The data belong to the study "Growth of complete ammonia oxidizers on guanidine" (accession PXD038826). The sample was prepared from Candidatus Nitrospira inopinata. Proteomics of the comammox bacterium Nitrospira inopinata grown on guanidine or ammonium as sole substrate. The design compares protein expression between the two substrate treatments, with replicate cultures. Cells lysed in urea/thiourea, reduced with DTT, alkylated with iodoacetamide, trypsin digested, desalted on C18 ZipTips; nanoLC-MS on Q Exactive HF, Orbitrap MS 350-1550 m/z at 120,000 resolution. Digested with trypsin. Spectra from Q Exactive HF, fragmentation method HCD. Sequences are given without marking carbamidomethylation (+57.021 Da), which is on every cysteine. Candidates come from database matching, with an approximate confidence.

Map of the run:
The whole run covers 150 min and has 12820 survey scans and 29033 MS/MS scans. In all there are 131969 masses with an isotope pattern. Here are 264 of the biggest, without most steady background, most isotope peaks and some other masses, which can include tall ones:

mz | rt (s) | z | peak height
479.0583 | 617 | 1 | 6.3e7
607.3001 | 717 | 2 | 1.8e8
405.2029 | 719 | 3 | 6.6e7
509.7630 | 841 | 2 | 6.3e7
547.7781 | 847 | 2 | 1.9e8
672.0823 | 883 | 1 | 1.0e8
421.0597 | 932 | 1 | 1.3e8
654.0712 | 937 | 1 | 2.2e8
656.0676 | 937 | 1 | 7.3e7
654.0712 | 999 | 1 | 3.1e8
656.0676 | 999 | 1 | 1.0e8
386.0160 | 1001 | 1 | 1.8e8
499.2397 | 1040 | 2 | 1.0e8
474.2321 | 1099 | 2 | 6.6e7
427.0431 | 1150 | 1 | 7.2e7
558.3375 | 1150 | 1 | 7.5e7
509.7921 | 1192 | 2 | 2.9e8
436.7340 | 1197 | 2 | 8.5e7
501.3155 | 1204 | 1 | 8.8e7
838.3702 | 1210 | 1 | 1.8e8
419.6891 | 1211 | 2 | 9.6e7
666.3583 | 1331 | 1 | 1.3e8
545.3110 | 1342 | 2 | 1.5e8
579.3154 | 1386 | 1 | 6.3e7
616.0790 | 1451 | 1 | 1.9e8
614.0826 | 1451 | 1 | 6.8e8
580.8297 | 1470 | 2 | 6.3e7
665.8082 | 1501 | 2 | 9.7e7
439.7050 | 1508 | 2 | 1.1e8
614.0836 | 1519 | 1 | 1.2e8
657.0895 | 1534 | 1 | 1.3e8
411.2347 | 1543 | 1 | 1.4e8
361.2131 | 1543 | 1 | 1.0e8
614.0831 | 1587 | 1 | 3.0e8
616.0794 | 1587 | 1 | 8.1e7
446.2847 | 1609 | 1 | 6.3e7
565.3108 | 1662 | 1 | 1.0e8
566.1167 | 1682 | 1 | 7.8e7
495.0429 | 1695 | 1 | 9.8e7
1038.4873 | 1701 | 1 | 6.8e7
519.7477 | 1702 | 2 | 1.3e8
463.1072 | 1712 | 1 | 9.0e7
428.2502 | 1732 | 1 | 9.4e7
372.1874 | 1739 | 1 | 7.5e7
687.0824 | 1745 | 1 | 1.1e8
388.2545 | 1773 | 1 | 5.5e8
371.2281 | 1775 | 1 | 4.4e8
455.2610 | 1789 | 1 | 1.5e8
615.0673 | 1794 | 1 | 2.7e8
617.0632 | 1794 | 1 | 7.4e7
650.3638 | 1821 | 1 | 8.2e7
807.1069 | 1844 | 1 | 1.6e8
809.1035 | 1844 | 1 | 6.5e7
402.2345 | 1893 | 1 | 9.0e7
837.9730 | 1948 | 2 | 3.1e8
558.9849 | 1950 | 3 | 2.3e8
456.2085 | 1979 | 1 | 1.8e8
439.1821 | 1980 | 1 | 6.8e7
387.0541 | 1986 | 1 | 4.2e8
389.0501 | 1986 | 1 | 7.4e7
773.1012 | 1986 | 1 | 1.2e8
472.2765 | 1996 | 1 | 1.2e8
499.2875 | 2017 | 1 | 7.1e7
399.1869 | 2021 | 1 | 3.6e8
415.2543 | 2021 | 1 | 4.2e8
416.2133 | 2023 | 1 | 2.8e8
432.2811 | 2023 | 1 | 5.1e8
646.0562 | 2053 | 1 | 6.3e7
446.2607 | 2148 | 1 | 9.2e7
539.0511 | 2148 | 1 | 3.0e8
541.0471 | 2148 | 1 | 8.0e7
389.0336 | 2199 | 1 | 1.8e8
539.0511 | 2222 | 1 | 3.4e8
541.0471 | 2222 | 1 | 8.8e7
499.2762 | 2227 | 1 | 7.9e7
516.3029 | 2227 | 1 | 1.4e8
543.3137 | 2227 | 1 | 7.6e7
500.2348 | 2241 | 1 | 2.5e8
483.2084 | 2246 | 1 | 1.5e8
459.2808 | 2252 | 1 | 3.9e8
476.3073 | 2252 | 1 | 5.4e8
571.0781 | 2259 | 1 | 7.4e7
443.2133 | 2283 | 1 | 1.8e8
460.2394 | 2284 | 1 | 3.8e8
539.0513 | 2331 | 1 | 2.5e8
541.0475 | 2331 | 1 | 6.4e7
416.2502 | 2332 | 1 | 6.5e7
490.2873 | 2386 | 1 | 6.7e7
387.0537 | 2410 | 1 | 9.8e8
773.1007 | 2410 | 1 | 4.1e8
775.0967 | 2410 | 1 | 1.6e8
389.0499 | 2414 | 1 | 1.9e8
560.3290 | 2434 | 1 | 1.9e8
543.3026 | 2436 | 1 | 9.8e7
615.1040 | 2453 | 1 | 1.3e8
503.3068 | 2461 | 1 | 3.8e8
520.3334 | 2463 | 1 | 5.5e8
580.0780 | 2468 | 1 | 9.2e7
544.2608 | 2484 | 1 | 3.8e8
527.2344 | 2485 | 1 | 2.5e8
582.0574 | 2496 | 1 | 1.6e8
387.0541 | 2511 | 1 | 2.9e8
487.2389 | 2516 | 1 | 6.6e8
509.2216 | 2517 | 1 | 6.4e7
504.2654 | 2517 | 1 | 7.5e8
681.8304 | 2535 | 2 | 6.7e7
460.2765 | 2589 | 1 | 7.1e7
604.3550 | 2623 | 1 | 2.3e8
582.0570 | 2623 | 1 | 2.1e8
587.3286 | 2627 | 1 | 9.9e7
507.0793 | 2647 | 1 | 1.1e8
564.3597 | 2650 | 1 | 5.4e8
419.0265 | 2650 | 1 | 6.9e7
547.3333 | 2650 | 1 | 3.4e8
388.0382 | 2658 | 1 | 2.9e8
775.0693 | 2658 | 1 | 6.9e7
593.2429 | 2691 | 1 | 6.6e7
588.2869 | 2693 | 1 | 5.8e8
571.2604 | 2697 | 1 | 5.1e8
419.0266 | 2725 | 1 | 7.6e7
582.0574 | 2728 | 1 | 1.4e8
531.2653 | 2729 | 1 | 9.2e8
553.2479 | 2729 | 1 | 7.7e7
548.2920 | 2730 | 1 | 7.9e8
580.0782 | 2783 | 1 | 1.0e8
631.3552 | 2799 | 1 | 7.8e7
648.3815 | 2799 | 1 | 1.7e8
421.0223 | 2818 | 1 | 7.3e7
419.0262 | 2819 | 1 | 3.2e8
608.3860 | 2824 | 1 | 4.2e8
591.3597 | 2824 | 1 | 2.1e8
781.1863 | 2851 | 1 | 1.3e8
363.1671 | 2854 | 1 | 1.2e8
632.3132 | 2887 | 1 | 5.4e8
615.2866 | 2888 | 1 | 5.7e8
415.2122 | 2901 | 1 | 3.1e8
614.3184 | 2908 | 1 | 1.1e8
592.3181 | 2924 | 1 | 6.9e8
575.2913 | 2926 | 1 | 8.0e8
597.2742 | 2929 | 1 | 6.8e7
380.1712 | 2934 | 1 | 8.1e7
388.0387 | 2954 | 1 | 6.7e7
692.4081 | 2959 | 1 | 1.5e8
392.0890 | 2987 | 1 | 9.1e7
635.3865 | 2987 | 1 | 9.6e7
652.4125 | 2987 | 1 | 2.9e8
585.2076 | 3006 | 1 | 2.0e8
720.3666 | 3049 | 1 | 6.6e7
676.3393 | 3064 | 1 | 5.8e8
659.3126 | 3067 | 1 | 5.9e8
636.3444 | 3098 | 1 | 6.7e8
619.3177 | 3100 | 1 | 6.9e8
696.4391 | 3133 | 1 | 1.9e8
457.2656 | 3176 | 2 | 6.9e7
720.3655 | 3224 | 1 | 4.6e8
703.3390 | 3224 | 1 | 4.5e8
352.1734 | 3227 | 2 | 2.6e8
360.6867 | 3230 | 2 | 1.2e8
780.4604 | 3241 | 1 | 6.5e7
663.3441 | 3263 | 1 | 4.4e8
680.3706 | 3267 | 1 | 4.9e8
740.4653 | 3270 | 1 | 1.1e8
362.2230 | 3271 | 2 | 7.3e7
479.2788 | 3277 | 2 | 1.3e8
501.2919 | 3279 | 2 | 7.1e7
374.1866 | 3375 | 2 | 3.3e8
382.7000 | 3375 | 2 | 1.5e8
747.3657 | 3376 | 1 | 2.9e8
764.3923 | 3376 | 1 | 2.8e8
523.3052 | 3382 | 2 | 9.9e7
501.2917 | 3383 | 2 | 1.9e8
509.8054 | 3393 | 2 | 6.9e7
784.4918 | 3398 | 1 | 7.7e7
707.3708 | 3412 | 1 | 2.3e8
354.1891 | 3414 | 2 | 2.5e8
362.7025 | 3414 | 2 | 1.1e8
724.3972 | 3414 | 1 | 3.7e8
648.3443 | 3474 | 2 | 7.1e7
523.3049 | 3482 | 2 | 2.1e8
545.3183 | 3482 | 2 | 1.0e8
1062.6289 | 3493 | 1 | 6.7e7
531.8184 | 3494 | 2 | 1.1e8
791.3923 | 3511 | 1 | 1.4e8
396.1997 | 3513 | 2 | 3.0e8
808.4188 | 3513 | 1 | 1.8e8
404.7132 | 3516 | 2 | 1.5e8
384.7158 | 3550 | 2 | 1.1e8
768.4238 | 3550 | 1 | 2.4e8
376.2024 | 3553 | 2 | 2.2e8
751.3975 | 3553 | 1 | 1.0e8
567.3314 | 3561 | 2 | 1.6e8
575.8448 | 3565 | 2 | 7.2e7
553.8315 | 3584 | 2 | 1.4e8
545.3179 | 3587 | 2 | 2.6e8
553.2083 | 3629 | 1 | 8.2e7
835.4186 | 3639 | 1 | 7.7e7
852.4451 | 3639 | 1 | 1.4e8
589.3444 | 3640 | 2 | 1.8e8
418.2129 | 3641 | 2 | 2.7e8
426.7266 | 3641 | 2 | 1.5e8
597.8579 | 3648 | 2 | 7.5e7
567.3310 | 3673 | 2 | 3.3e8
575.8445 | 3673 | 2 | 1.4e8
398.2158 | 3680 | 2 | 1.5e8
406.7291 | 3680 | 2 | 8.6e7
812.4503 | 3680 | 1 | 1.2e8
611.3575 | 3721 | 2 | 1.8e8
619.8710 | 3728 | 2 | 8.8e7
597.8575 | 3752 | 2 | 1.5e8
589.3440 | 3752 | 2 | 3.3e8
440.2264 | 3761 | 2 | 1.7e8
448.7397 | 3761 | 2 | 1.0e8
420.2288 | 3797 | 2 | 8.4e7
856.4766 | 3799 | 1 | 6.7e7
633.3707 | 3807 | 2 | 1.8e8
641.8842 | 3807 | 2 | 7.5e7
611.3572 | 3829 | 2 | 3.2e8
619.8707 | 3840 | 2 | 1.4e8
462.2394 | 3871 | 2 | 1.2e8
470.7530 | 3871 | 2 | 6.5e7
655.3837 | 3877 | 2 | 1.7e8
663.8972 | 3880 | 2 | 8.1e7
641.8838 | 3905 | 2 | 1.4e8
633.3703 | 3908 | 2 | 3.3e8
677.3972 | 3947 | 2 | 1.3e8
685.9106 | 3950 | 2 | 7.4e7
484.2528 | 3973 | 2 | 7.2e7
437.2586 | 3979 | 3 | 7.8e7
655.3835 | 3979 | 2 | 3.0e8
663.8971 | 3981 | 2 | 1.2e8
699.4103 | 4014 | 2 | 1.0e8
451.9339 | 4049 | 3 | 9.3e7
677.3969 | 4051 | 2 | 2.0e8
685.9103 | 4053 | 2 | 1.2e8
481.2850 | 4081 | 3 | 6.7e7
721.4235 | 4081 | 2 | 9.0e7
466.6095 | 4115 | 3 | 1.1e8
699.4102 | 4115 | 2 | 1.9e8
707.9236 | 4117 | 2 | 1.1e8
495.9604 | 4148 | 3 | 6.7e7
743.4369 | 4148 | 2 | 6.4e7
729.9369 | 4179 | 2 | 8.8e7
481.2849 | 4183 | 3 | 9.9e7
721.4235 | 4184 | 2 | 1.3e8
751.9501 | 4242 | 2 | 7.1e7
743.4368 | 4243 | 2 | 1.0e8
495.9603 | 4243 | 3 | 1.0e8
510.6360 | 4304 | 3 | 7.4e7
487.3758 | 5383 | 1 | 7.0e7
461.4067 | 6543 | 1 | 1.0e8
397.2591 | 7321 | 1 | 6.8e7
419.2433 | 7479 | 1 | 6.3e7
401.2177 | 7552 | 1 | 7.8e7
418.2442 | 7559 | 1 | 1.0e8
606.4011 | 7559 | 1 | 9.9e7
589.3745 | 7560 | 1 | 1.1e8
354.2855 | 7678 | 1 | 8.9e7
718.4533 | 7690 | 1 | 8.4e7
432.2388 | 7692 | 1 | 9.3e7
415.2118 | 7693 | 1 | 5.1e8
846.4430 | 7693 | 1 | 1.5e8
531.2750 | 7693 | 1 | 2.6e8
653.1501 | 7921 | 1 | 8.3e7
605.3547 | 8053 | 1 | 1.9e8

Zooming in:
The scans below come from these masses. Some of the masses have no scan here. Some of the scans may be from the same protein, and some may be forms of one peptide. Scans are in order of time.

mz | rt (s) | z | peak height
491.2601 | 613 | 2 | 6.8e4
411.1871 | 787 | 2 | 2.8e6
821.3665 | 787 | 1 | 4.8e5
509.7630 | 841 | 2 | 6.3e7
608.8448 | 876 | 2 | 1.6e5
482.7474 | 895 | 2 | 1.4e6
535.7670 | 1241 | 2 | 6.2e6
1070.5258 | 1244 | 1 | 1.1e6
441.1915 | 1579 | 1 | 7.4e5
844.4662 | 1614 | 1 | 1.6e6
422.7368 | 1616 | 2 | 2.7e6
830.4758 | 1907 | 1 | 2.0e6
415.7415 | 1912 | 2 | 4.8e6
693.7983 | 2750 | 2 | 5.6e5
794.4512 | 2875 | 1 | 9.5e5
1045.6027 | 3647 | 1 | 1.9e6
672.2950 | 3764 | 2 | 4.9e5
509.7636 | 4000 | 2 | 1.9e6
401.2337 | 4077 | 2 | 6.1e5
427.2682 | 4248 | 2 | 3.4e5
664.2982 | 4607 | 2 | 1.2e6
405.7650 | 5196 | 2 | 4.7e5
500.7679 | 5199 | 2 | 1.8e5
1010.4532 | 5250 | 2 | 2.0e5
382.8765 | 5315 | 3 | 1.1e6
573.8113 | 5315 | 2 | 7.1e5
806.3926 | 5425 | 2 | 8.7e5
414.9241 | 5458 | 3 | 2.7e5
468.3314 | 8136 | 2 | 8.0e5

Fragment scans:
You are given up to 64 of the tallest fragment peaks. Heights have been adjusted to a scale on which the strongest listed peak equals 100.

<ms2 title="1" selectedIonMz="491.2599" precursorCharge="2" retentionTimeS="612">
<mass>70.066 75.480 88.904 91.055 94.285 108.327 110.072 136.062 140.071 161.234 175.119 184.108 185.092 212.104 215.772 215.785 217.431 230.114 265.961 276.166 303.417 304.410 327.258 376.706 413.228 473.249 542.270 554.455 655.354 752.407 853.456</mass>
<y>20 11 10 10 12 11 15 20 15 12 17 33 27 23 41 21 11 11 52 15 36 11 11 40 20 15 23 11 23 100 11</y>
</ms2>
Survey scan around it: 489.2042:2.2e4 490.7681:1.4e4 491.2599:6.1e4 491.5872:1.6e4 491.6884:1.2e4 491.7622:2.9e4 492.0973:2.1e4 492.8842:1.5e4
Interpretation: QTPLEHTR (99%)
Fragment matches: imm P 70.066, imm H 110.072, y1 175.119, b2-H2O 212.104, b2 230.114, y2 276.166, y6++ 376.706, y3 413.228, y4 542.270, y5 655.354, y6 752.407, y7 853.456

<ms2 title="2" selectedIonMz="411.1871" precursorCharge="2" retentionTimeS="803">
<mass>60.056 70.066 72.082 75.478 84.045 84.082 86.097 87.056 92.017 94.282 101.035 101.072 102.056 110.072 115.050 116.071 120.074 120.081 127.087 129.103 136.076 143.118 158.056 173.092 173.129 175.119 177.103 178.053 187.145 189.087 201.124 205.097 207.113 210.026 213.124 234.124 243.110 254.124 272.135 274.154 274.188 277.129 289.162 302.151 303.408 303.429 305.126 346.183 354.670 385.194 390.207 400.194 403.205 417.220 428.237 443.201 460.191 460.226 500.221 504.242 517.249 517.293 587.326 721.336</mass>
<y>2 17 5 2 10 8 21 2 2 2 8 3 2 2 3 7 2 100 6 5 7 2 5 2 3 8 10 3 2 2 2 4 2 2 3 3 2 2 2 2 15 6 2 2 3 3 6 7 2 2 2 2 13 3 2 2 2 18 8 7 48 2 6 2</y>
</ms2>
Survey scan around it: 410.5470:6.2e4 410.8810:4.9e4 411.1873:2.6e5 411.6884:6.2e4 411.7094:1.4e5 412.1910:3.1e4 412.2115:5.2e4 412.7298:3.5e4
Interpretation: (+43.01)-GGFGGGGRN (90%)
Fragment matches: imm N 87.056, b1 101.035, y1-H2O 115.050, imm F 120.081, b2 158.056, internal GF-CO 177.103, internal GF 205.097, y2-NH3 272.135, a3 277.129, y2 289.162, b3 305.126, y3 346.183, y4-H2O 385.194, y4 403.205, y5-NH3 443.201, y5 460.226, y6-NH3 500.221, y6 517.249, y8 721.336

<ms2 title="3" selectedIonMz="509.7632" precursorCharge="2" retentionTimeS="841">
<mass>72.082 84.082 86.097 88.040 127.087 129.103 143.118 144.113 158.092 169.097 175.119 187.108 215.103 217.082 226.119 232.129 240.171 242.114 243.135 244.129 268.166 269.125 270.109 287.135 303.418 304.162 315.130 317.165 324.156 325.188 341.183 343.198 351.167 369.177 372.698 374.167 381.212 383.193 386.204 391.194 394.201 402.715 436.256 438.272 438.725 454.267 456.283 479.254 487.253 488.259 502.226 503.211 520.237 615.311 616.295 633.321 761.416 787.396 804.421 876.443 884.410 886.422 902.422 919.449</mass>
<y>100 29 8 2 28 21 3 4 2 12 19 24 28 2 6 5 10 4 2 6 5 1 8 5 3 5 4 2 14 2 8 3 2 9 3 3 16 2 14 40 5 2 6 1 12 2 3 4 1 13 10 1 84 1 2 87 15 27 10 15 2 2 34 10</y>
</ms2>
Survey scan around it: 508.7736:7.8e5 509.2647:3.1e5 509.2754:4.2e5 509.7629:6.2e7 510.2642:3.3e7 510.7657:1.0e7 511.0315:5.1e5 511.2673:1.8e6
Interpretation: VDK(+43.01)LESER (75%); else (+43.01)-VDKLESER (15%)
Same sequence; the site is what is uncertain.
Fragment matches for the first candidate: imm V 72.082, imm L/I 86.097, imm D 88.040, y1-NH3 158.092, y1 175.119, a2 187.108, b2 215.103, internal ES 217.082, internal LE 243.135, y2-NH3 287.135, y2 304.162, y5++ 317.165, b3-NH3 369.177, y3-NH3 374.167, b3 386.204, y3 391.194, y6-NH3++ 394.201, y6++ 402.715, y4-H2O 502.226, y4-NH3 503.211, y4 520.237, y5-H2O 615.311, y5-NH3 616.295, y5 633.321, y6-NH3 787.396, y6 804.421, y7-NH3 902.422, y7 919.449

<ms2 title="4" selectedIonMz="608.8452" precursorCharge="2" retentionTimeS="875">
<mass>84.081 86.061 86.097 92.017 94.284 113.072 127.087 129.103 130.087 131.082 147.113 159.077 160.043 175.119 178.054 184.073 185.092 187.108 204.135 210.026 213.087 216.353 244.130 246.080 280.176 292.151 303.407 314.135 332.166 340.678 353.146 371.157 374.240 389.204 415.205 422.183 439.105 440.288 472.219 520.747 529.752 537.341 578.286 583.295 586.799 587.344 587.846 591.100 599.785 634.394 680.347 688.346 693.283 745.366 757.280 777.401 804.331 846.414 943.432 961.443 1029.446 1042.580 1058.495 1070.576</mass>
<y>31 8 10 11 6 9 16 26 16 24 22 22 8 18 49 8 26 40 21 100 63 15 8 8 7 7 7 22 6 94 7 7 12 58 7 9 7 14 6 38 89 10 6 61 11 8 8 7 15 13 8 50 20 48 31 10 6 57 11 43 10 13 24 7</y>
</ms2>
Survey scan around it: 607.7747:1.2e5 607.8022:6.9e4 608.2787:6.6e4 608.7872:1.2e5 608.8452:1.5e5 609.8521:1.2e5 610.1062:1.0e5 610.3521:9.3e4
Interpretation: (+43.01)-TNRPAPPPPVK (40%)
Fragment matches: imm K-NH3 84.081, y1-H2O 129.103, y1-NH3 130.087, y1 147.113, b5++ 292.151, b6-NH3++ 332.166, b6++ 340.678, b7++ 389.204, b3 415.205, y4 440.288, y5 537.341, b5 583.295, y6 634.394, b6 680.347, b7 777.401, a10 1042.580, b10 1070.576

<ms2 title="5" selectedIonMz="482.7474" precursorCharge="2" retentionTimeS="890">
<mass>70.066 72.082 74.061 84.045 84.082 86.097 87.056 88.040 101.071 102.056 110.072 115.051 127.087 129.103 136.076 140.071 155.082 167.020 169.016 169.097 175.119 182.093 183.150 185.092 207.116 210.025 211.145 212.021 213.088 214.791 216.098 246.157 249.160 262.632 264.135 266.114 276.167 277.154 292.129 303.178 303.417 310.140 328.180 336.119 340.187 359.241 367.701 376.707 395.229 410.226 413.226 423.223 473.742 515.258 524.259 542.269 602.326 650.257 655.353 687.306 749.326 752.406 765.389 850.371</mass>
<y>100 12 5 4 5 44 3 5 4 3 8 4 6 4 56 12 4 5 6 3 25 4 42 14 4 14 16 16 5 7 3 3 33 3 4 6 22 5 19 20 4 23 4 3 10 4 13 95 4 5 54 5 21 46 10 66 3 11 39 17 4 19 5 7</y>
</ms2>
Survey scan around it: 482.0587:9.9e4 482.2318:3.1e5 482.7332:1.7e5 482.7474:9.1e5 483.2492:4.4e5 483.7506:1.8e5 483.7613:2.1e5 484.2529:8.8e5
Relative to scan 1, this peptide measures about 17.02 Da lighter. The peaks in common include that scan's y1, y2, y3, y4, y5, y6 and y6++. Shifted by that mass: scan 1's b2 to 213.088.
Interpretation: (-17.03)-QTPLEHTR (99%)
Fragment matches: imm P 70.066, imm T 74.061, a1 84.045, imm L/I 86.097, imm Q 101.071, imm E 102.056, imm H 110.072, y1 175.119, internal PL-CO 183.150, a2 185.092, internal PL 211.145, b2 213.088, y4-H2O++ 262.632, y2 276.167, b3-H2O 292.129, b3 310.140, y5++ 328.180, internal PLE 340.187, y6-H2O++ 367.701, y6++ 376.707, a4 395.229, y3 413.226, b4 423.223, prec-H2O++ 473.742, y4-H2O 524.259, y4 542.269, y5 655.353, y6 752.406

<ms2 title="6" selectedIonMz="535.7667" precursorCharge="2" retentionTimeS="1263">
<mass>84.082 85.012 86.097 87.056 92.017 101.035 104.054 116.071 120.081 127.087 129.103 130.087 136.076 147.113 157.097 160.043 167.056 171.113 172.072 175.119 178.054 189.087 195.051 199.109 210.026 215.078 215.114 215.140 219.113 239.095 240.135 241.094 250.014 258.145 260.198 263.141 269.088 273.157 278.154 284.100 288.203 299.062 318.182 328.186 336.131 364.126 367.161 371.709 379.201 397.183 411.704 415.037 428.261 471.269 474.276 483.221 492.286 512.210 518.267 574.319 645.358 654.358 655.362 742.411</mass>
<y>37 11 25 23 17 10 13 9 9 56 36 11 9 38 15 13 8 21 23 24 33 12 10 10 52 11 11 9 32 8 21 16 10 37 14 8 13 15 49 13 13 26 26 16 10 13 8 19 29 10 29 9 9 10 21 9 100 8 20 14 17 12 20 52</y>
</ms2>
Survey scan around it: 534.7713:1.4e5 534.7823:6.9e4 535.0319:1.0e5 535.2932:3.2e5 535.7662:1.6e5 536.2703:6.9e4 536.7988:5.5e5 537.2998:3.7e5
Interpretation: (+43.01)-GNNPAANELK (85%)
Fragment matches: imm K-NH3 84.082, imm L/I 86.097, imm N 87.056, b1 101.035, y1-H2O 129.103, y1-NH3 130.087, y1 147.113, b2 215.078, y2 260.198, y7++ 371.709, y5 574.319, y6 645.358, y7 742.411

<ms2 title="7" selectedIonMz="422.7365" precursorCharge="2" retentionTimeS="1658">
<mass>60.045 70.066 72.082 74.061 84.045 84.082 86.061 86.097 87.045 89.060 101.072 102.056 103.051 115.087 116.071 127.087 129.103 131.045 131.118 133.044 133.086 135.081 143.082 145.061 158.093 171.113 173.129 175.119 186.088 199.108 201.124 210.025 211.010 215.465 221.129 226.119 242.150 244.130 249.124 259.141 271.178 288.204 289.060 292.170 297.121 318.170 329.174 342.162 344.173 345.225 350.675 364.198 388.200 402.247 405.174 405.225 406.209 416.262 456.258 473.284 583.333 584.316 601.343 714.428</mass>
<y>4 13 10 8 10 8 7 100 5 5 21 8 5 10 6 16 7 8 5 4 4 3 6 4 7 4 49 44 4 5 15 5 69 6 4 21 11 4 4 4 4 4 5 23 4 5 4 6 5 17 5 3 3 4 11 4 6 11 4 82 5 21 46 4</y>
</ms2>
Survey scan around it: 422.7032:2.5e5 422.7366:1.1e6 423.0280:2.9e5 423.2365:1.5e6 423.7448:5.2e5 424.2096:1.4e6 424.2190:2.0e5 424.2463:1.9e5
Interpretation: (+43.01)-SLQGAGLR (90%)
Fragment matches: imm S 60.045, imm Q-NH3 84.045, imm L/I 86.097, imm Q 101.072, a1 103.051, b1 131.045, y1-NH3 158.093, internal GL 171.113, y1 175.119, internal QG 186.088, b2-H2O 226.119, internal LQ 242.150, b2 244.130, y2-NH3 271.178, y2 288.204, y3 345.225, y4 416.262, y5-NH3 456.258, y5 473.284, y6-NH3 584.316, y6 601.343, y7 714.428

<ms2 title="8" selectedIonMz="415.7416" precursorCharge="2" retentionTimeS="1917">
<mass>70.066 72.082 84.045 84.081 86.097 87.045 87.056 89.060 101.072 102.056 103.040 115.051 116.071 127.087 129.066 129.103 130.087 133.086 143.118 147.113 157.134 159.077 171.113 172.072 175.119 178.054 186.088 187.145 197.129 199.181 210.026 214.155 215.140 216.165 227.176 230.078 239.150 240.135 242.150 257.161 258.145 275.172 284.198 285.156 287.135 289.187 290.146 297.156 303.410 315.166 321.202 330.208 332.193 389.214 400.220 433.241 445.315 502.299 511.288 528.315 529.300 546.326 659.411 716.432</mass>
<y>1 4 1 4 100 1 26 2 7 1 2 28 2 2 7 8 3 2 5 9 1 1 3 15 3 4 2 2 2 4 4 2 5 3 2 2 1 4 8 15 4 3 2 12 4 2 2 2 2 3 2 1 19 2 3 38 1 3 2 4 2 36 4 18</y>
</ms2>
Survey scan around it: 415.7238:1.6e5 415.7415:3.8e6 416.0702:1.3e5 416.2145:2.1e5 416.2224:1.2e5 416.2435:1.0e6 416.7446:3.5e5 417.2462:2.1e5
Interpretation: (+43.01)-AGLLTGQK (90%)
Fragment matches: imm Q-NH3 84.045, imm K-NH3 84.081, imm L/I 86.097, a1 87.056, imm Q 101.072, b1 115.051, y1-H2O 129.103, y1-NH3 130.087, internal GL-CO 143.118, y1 147.113, internal TG 159.077, internal GL 171.113, b2 172.072, internal GQ 186.088, internal LT-CO 187.145, internal LT-H2O 197.129, internal LL-CO 199.181, internal LT 215.140, internal LL 227.176, a3 257.161, y2-NH3 258.145, y2 275.172, internal GLL 284.198, b3 285.156, internal TGQ 287.135, y3-NH3 315.166, y6-H2O++ 321.202, y6++ 330.208, y3 332.193, internal LTGQ 400.220, y4 433.241, y5-H2O 528.315, y5-NH3 529.300, y5 546.326, y6 659.411, y7 716.432

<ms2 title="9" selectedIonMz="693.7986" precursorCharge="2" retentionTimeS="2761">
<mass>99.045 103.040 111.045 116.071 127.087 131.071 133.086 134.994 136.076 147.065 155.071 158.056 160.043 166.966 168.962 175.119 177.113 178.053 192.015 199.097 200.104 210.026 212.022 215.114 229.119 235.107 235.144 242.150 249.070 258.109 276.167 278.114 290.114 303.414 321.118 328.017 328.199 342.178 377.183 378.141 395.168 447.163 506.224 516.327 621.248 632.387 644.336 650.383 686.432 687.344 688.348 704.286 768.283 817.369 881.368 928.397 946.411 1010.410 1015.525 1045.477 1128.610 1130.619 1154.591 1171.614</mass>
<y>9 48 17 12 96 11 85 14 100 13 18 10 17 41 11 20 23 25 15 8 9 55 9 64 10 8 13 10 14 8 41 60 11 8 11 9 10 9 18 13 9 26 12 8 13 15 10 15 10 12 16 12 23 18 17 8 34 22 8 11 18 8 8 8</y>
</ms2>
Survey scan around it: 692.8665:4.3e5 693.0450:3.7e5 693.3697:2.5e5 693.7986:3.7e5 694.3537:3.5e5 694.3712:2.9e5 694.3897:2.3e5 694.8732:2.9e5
Interpretation: (+43.01)-AYVEIM(+15.99)DDDTR (80%)
Fragment matches: imm Y 136.076, y1 175.119, y2 276.167, b2 278.114, b3 377.183, b4 506.224, y5 621.248, y6-CH4SO 704.286, y6 768.283, y7-CH4SO 817.369, b7 881.368, y8-CH4SO 946.411, y8 1010.410, y9-CH4SO 1045.477

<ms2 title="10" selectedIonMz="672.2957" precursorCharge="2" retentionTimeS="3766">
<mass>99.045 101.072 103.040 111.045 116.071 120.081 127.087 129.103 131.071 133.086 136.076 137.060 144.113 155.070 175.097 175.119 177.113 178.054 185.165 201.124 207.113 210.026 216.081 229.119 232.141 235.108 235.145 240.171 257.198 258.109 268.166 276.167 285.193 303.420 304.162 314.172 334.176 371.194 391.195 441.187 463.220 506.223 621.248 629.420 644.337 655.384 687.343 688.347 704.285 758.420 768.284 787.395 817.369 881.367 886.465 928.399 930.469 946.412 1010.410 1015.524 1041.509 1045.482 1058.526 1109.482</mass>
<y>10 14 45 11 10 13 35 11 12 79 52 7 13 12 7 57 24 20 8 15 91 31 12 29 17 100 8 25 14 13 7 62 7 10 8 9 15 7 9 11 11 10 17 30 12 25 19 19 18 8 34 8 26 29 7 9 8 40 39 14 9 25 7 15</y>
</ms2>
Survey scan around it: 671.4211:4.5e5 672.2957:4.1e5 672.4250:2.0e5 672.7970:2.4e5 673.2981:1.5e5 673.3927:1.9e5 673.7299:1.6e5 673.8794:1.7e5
Interpretation: AYVEIM(+15.99)DDDTR (99%)
Fragment matches: imm Y 136.076, y1 175.119, internal VE-CO 201.124, a2 207.113, internal VE 229.119, b2 235.108, y2 276.167, b3 334.176, y3 391.195, y7++ 441.187, b4 463.220, y4 506.223, y5 621.248, y6-CH4SO 704.285, y6 768.284, y7-CH4SO 817.369, y7 881.367, y8-CH4SO 946.412, y8 1010.410, y9-CH4SO 1045.482, y9 1109.482

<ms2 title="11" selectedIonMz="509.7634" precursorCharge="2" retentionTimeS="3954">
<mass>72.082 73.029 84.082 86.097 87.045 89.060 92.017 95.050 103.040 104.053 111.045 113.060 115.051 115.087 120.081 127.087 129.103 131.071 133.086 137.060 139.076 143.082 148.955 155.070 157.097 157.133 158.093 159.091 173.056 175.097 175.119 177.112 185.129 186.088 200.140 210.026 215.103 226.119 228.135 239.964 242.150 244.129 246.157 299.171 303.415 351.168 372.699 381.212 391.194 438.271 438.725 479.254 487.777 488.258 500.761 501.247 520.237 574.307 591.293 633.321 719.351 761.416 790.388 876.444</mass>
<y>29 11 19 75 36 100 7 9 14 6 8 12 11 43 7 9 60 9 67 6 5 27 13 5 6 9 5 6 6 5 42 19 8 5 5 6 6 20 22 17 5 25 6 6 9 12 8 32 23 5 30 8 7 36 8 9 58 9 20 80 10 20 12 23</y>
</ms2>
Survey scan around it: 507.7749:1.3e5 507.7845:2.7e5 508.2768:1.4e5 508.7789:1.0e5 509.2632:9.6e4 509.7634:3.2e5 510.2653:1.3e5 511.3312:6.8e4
Interpretation: (+43.01)-VDKLESER (90%)
Fragment matches: imm V 72.082, imm K-NH3 84.082, imm L/I 86.097, a1 115.087, b1 143.082, y1-NH3 158.093, y1 175.119, internal DK 244.129, y6-NH3++ 372.699, y6++ 381.212, y3 391.194, y7++ 438.725, prec-H2O++ 500.761, prec-NH3++ 501.247, y4 520.237, y5 633.321, y6 761.416, y7 876.444

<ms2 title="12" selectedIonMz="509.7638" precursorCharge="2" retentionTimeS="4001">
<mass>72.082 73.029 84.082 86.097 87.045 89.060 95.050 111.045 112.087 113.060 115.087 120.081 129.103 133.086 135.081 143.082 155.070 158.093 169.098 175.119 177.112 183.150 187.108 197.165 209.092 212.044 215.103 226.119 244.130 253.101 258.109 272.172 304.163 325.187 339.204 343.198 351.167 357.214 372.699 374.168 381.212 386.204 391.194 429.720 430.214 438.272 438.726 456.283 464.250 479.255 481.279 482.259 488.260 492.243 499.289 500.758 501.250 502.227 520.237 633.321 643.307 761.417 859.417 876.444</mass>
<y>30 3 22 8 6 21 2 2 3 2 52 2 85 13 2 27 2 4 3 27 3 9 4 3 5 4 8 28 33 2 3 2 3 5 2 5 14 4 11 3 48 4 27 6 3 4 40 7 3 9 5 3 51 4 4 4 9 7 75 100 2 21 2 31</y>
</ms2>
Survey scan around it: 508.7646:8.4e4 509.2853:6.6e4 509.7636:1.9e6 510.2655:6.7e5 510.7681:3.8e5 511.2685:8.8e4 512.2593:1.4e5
Same precursor as scan 11. Recurring here: scan 11's y1, y3, y4, y5, y6, y6++, y7 and y7++.
Interpretation: (+43.01)-VDKLESER (85%)
Fragment matches: imm V 72.082, imm K-NH3 84.082, imm L/I 86.097, imm R-NH3 112.087, a1 115.087, b1 143.082, y1-NH3 158.093, y1 175.119, internal DK 244.130, b2 258.109, y2 304.163, internal DKL 357.214, y6-NH3++ 372.699, y3-NH3 374.168, y6++ 381.212, b3 386.204, y3 391.194, y7-H2O++ 429.720, y7-NH3++ 430.214, y7++ 438.726, b4-H2O 481.279, b4-NH3 482.259, b4 499.289, prec-H2O++ 500.758, prec-NH3++ 501.250, y4-H2O 502.227, y4 520.237, y5 633.321, y6 761.417, y7-NH3 859.417, y7 876.444

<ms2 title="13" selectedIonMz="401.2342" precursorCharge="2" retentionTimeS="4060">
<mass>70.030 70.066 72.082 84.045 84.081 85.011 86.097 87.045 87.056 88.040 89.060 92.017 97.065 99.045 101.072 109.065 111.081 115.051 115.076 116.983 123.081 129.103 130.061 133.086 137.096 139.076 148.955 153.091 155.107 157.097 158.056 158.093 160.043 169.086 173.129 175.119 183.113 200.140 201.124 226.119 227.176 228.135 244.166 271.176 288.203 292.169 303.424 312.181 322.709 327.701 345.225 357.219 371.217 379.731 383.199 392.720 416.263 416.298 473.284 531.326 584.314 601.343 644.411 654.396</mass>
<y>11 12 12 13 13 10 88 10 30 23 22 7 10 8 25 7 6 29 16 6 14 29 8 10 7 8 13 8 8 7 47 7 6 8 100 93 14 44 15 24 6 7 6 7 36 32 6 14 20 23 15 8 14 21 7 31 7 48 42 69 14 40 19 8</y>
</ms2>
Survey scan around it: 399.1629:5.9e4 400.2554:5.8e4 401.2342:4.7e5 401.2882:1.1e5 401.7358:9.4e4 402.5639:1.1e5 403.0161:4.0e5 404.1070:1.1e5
Compared with scan 7, this peptide measures about 43.00 Da lighter. The peaks in common include scan 7's y1, y2, y3, y4, y5 and y6. Moved by the same mass: that scan's b2 to 201.124.
Interpretation: SLQGAGLR (95%)
Fragment matches: imm Q-NH3 84.045, imm L/I 86.097, imm Q 101.072, y1-NH3 158.093, a2 173.129, y1 175.119, b2-H2O 183.113, b2 201.124, y2-NH3 271.176, y2 288.203, y3 345.225, prec-NH3++ 392.720, y4 416.263, y5 473.284, y6-NH3 584.314, y6 601.343

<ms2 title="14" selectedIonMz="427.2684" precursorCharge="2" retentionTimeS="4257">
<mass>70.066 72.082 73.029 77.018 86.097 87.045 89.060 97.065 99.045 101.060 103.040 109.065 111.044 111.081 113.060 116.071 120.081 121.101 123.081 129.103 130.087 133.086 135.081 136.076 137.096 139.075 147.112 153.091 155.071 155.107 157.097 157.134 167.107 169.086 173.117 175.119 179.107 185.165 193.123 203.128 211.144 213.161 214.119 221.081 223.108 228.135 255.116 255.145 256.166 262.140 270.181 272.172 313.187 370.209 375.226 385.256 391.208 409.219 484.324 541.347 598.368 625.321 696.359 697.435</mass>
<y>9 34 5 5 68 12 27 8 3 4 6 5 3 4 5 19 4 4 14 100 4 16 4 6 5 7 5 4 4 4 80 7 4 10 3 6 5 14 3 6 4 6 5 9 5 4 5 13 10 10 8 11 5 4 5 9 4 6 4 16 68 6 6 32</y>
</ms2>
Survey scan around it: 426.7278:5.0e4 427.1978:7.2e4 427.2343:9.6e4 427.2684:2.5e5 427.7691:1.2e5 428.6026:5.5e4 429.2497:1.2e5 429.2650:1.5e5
Interpretation: (+43.01)-IVGGVIPR (90%)
Fragment matches: imm P 70.066, imm V 72.082, imm L/I 86.097, a1 129.103, b1 157.097, y1 175.119, internal VI-CO 185.165, internal IP 211.144, internal VI 213.161, internal VGG 214.119, y2-NH3 255.145, b2 256.166, internal GVI 270.181, y2 272.172, b3 313.187, b4 370.209, y3 385.256, y4 484.324, y5 541.347, y6 598.368, y7 697.435

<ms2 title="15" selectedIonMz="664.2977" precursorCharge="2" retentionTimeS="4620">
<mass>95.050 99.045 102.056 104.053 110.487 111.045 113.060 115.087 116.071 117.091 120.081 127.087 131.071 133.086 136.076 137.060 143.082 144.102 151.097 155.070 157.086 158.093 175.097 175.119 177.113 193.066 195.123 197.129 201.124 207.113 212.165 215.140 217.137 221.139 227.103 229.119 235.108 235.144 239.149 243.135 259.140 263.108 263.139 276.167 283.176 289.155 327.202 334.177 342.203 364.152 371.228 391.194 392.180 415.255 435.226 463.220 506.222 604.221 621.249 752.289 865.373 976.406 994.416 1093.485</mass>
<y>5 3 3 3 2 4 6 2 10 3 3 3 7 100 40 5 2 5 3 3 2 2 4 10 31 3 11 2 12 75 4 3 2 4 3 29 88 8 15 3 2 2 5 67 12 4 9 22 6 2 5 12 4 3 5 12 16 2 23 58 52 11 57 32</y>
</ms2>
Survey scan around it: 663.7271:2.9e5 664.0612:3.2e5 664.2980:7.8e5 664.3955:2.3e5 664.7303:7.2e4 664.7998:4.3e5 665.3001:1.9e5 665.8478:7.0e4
Relative to scan 10, the neutral mass is about 16.00 Da lighter. Recurring here: scan 10's b2, b3, b4, y1, y2, y3, y4 and y5. Shifted by that mass: that scan's y6 to 752.289, y7 to 865.373, y8 to 994.416, y9 to 1093.485.
Interpretation: AYVEIMDDDTR (99%)
Fragment matches: imm E 102.056, imm M 104.053, imm Y 136.076, y1-NH3 158.093, y1 175.119, internal VE-CO 201.124, a2 207.113, internal EI-CO 215.140, internal VE 229.119, b2 235.108, internal YV-CO 235.144, internal EI 243.135, y2-NH3 259.140, internal YV 263.139, y2 276.167, b3 334.177, internal VEI 342.203, y3 391.194, internal YVE 392.180, a4 435.226, b4 463.220, y4 506.222, y5-NH3 604.221, y5 621.249, y6 752.289, y7 865.373, y8-H2O 976.406, y8 994.416, y9 1093.485

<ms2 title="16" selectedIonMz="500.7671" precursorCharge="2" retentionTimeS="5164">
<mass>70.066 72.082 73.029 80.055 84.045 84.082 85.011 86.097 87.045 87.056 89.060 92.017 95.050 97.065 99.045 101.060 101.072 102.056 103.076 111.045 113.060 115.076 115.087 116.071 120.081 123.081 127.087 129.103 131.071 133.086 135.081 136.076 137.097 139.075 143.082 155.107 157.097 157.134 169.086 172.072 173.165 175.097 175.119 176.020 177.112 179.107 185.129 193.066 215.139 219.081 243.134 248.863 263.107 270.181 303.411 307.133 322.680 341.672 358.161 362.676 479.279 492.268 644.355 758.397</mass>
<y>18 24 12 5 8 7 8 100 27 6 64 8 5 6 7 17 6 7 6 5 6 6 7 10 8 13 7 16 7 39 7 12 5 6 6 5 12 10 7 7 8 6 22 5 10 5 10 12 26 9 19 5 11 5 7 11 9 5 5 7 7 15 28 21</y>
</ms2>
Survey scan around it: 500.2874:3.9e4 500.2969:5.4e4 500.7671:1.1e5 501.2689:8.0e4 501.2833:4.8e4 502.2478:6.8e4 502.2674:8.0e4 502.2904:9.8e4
Interpretation: LENPMQIR (85%)
Fragment matches: imm P 70.066, imm E-H2O 84.045, imm L/I 86.097, imm N 87.056, imm Q 101.072, imm E 102.056, y1 175.119, a2 215.139, b2 243.134, y5++ 322.680, y5 644.355, y6 758.397

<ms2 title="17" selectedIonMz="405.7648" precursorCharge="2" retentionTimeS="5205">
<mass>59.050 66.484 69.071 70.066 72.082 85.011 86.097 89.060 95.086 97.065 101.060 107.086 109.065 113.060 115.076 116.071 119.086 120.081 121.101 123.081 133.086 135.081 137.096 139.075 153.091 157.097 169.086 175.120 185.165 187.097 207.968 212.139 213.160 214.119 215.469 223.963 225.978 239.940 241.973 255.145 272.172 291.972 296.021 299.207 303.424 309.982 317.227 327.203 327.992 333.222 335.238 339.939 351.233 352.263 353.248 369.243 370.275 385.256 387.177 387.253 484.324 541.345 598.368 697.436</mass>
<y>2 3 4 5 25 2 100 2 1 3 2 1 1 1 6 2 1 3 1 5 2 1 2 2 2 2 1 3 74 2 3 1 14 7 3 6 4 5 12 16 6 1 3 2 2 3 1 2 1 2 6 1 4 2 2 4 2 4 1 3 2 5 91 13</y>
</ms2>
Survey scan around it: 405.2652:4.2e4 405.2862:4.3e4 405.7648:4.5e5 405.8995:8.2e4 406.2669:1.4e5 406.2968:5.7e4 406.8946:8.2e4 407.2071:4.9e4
Compared with scan 14, this peptide measures about 43.01 Da lighter. The peaks in common include scan 14's y1, y2, y3, y4, y5, y6 and y7. Shifted by that mass: scan 14's b2 to 213.160, b4 to 327.203.
Interpretation: IVGGVIPR (99%)
Fragment matches: imm P 70.066, imm V 72.082, imm L/I 86.097, internal VG 157.097, y1 175.120, a2 185.165, b2 213.160, internal VGG 214.119, y2-NH3 255.145, y2 272.172, a4 299.207, b4 327.203, y3 385.256, y4 484.324, y5 541.345, y6 598.368, y7 697.436

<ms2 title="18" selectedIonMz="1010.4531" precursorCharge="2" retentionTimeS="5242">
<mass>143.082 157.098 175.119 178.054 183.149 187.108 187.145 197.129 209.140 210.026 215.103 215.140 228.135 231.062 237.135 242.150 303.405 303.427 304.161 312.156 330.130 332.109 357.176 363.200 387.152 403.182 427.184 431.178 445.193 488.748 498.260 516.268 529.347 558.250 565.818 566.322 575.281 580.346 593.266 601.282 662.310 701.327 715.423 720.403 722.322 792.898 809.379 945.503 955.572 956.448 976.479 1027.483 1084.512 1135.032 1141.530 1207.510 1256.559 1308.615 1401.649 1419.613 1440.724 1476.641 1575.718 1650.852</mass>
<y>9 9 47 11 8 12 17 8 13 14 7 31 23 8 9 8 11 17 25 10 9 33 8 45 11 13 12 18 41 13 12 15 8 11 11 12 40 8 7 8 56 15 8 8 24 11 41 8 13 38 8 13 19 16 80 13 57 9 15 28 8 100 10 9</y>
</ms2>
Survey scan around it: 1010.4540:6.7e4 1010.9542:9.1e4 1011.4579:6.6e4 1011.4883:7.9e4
Interpretation: LTDDVGYDGGAFFSPDSTR (99%)
Fragment matches: internal VG 157.098, y1 175.119, internal DV-CO 187.108, a2 187.145, b2-H2O 197.129, internal DV 215.103, b2 215.140, internal DD 231.062, b3-H2O 312.156, internal DDV 330.130, internal TDD 332.109, y3 363.200, internal DDVG 387.152, b4-H2O 427.184, internal TDDV 431.178, b4 445.193, y5-NH3 558.250, y5 575.281, b6 601.282, y6 662.310, y7 809.379, y8 956.448, y9 1027.483, y10 1084.512, y11 1141.530, y12 1256.559, y13 1419.613, y14 1476.641, y15 1575.718

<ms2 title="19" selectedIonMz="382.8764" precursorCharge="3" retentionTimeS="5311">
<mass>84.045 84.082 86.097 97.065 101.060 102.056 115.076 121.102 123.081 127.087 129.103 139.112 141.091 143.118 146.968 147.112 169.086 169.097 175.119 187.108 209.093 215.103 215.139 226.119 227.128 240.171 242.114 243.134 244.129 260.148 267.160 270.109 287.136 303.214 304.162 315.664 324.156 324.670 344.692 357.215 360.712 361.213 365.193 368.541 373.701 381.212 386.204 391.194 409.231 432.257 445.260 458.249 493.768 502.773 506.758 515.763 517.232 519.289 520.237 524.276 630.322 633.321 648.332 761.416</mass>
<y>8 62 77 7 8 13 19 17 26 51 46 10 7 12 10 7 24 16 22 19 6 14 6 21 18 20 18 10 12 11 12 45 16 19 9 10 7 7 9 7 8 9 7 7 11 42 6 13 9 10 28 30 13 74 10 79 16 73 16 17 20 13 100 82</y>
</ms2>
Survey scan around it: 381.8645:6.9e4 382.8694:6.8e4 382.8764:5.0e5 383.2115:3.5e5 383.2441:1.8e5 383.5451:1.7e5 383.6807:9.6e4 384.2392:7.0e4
Relative to scan 12, this peptide measures about 128.09 Da heavier. Recurring here: that scan's b3. Moved by the same mass: scan 12's y1 to 303.214 (y2 here), y2 to 432.257 (y3 here), y3 to 519.289 (y4 here), y4 to 648.332 (y5 here), y5 to 761.416 (y6 here).
Interpretation: (+43.01)-VDKLESERK (70%); else VDK(+43.01)LESERK (15%)
Same sequence; the site is what is uncertain.
Fragment matches for the first candidate: imm E-H2O 84.045, imm K-NH3 84.082, imm L/I 86.097, imm E 102.056, y1-H2O 129.103, y1 147.112, internal LE-CO 215.139, internal LE 243.134, internal DK 244.129, y4++ 260.148, y2 303.214, y5-H2O++ 315.664, y5++ 324.670, internal DKL 357.215, y6++ 381.212, b3 386.204, y3 432.257, y7++ 445.260, y8-H2O++ 493.768, y8++ 502.773, y4 519.289, y5-H2O 630.322, y5 648.332, y6 761.416

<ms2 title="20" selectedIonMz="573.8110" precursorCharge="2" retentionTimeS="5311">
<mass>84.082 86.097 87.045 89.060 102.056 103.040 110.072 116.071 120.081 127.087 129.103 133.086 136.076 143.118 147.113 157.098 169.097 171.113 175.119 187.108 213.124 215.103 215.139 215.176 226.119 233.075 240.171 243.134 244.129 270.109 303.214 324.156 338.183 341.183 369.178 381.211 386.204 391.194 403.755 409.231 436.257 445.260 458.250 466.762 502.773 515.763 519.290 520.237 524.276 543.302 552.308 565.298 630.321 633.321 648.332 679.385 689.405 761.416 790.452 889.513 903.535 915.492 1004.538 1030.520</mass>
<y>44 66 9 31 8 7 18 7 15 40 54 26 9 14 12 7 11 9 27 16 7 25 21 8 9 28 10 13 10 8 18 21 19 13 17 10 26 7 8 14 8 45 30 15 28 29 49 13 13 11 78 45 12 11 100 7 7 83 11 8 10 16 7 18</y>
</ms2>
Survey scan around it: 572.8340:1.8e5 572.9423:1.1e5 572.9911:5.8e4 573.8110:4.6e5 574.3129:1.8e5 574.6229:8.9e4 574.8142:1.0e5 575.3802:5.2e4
Compared with scan 12, this peptide measures about 128.09 Da heavier. Shared peaks include scan 12's b3. Moved by the same mass: scan 12's y1 to 303.214 (y2 here), y3 to 519.290 (y4 here), y4 to 648.332 (y5 here), y5 to 761.416 (y6 here), y6 to 889.513 (y7 here).
Interpretation: (+43.01)-VDKLESERK (50%); else VDK(+43.01)LESERK (40%)
Same sequence; the site is what is uncertain.
Fragment matches for the first candidate: imm K-NH3 84.082, imm L/I 86.097, imm E 102.056, y1-H2O 129.103, y1 147.113, y2 303.214, b3-NH3 369.178, y6++ 381.211, b3 386.204, y7-H2O++ 436.257, y7++ 445.260, y8++ 502.773, y4 519.290, prec-NH3++ 565.298, y5-H2O 630.321, y5 648.332, y6 761.416, y7 889.513, y8 1004.538

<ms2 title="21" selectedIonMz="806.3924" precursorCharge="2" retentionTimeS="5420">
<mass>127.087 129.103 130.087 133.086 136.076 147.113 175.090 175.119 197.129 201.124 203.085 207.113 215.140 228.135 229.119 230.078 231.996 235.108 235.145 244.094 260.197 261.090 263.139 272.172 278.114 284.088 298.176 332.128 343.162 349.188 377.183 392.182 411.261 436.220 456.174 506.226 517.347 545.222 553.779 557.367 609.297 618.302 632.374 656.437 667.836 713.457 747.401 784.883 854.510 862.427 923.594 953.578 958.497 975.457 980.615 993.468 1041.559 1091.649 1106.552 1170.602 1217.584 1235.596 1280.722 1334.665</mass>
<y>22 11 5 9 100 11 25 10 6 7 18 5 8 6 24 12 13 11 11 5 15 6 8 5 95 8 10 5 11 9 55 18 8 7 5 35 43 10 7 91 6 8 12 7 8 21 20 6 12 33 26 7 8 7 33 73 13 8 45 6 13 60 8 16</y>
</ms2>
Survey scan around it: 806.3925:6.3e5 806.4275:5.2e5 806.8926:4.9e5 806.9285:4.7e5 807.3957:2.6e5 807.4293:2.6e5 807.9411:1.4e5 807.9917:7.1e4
Interpretation: (+43.01)-AYVEIMDDDTRLK (85%)
Fragment matches: y1-H2O 129.103, y1-NH3 130.087, imm Y 136.076, y1 147.113, internal VE-CO 201.124, internal VE 229.119, internal YV-CO 235.145, y2 260.197, internal YV 263.139, b2 278.114, a3 349.188, b3 377.183, internal YVE 392.182, b4 506.226, y4 517.347, y9++ 553.779, y10-H2O++ 609.297, y10++ 618.302, y5 632.374, y11++ 667.836, y6 747.401, y7 862.427, y8-H2O 975.457, y8 993.468, y9 1106.552, y10-H2O 1217.584, y10 1235.596, y11 1334.665

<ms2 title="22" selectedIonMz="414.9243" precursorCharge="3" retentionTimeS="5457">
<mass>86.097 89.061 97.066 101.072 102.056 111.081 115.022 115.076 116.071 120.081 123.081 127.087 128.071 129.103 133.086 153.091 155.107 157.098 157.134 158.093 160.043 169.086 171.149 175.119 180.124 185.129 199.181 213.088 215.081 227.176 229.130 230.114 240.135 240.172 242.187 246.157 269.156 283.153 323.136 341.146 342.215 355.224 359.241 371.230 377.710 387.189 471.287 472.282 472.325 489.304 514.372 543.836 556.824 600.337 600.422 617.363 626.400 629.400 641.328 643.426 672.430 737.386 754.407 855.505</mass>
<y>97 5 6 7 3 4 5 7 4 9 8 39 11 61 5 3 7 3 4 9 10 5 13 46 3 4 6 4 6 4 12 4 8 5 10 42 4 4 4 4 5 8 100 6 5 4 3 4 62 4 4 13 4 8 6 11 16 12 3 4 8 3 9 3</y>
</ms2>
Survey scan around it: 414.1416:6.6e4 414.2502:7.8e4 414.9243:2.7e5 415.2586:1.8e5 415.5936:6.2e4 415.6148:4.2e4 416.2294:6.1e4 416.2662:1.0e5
Interpretation: none found

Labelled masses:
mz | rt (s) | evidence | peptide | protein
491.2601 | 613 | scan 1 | QTPLEHTR | fusA
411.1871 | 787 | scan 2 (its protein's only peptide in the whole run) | (+43.01)-GGFGGGGRN | rbpA (rests on one peptide)
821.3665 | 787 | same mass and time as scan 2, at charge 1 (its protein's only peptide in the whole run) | (+43.01)-GGFGGGGRN | rbpA (rests on one peptide)
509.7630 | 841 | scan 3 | VDK(+43.01)LESER (site uncertain) | hao
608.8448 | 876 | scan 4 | (+43.01)-TNRPAPPPPVK (only a guess) | hao, if the peptide is right
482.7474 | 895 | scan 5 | (-17.03)-QTPLEHTR | fusA
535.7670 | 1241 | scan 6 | (+43.01)-GNNPAANELK | hao
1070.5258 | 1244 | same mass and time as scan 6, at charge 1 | (+43.01)-GNNPAANELK | hao
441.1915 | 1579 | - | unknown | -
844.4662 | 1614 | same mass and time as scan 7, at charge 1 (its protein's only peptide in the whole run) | (+43.01)-SLQGAGLR | rpsK (rests on one peptide)
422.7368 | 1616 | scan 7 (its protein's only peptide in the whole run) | (+43.01)-SLQGAGLR | rpsK (rests on one peptide)
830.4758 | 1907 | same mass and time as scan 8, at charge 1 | (+43.01)-AGLLTGQK | hao
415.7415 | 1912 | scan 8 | (+43.01)-AGLLTGQK | hao
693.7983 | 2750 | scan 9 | (+43.01)-AYVEIM(+15.99)DDDTR (uncertain) | hao, if the peptide is right
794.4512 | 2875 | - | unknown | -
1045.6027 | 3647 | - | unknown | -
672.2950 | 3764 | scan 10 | AYVEIM(+15.99)DDDTR | hao
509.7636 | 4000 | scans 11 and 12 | (+43.01)-VDKLESER | hao
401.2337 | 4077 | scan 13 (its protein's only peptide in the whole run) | SLQGAGLR | rpsK (rests on one peptide)
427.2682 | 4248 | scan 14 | (+43.01)-IVGGVIPR | fusA
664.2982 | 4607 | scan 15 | AYVEIMDDDTR | hao
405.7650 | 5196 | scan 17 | IVGGVIPR | fusA
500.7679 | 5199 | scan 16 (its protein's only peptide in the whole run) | LENPMQIR | rpmC (rests on one peptide)
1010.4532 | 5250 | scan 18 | LTDDVGYDGGAFFSPDSTR | TolB protein (A0A0S4KSI6)
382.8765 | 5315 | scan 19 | (+43.01)-VDKLESERK (site uncertain) | hao
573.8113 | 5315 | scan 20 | (+43.01)-VDKLESERK (site uncertain) | hao
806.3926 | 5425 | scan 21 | (+43.01)-AYVEIMDDDTRLK | hao
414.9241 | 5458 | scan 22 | unknown | -
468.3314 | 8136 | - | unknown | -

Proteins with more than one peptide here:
- Scans 1, 5, 14 and 17: 2 peptides of Elongation factor G (fusA, A0A0S4KTS3, Candidatus Nitrospira). These scans cover residues 4-11 and 528-535 of its 693 residues.
- Scans 3, 6, 8, 10, 11, 12, 15, 19, 20 and 21: 6 peptides of Hydroxylamine dehydrogenase (hao, A0A0S4KTM8, Candidatus Nitrospira). These scans cover residues 423-430, 455-464, 499-511 and 520-528 of its 569 residues. Scans 4 and 9 may belong here too.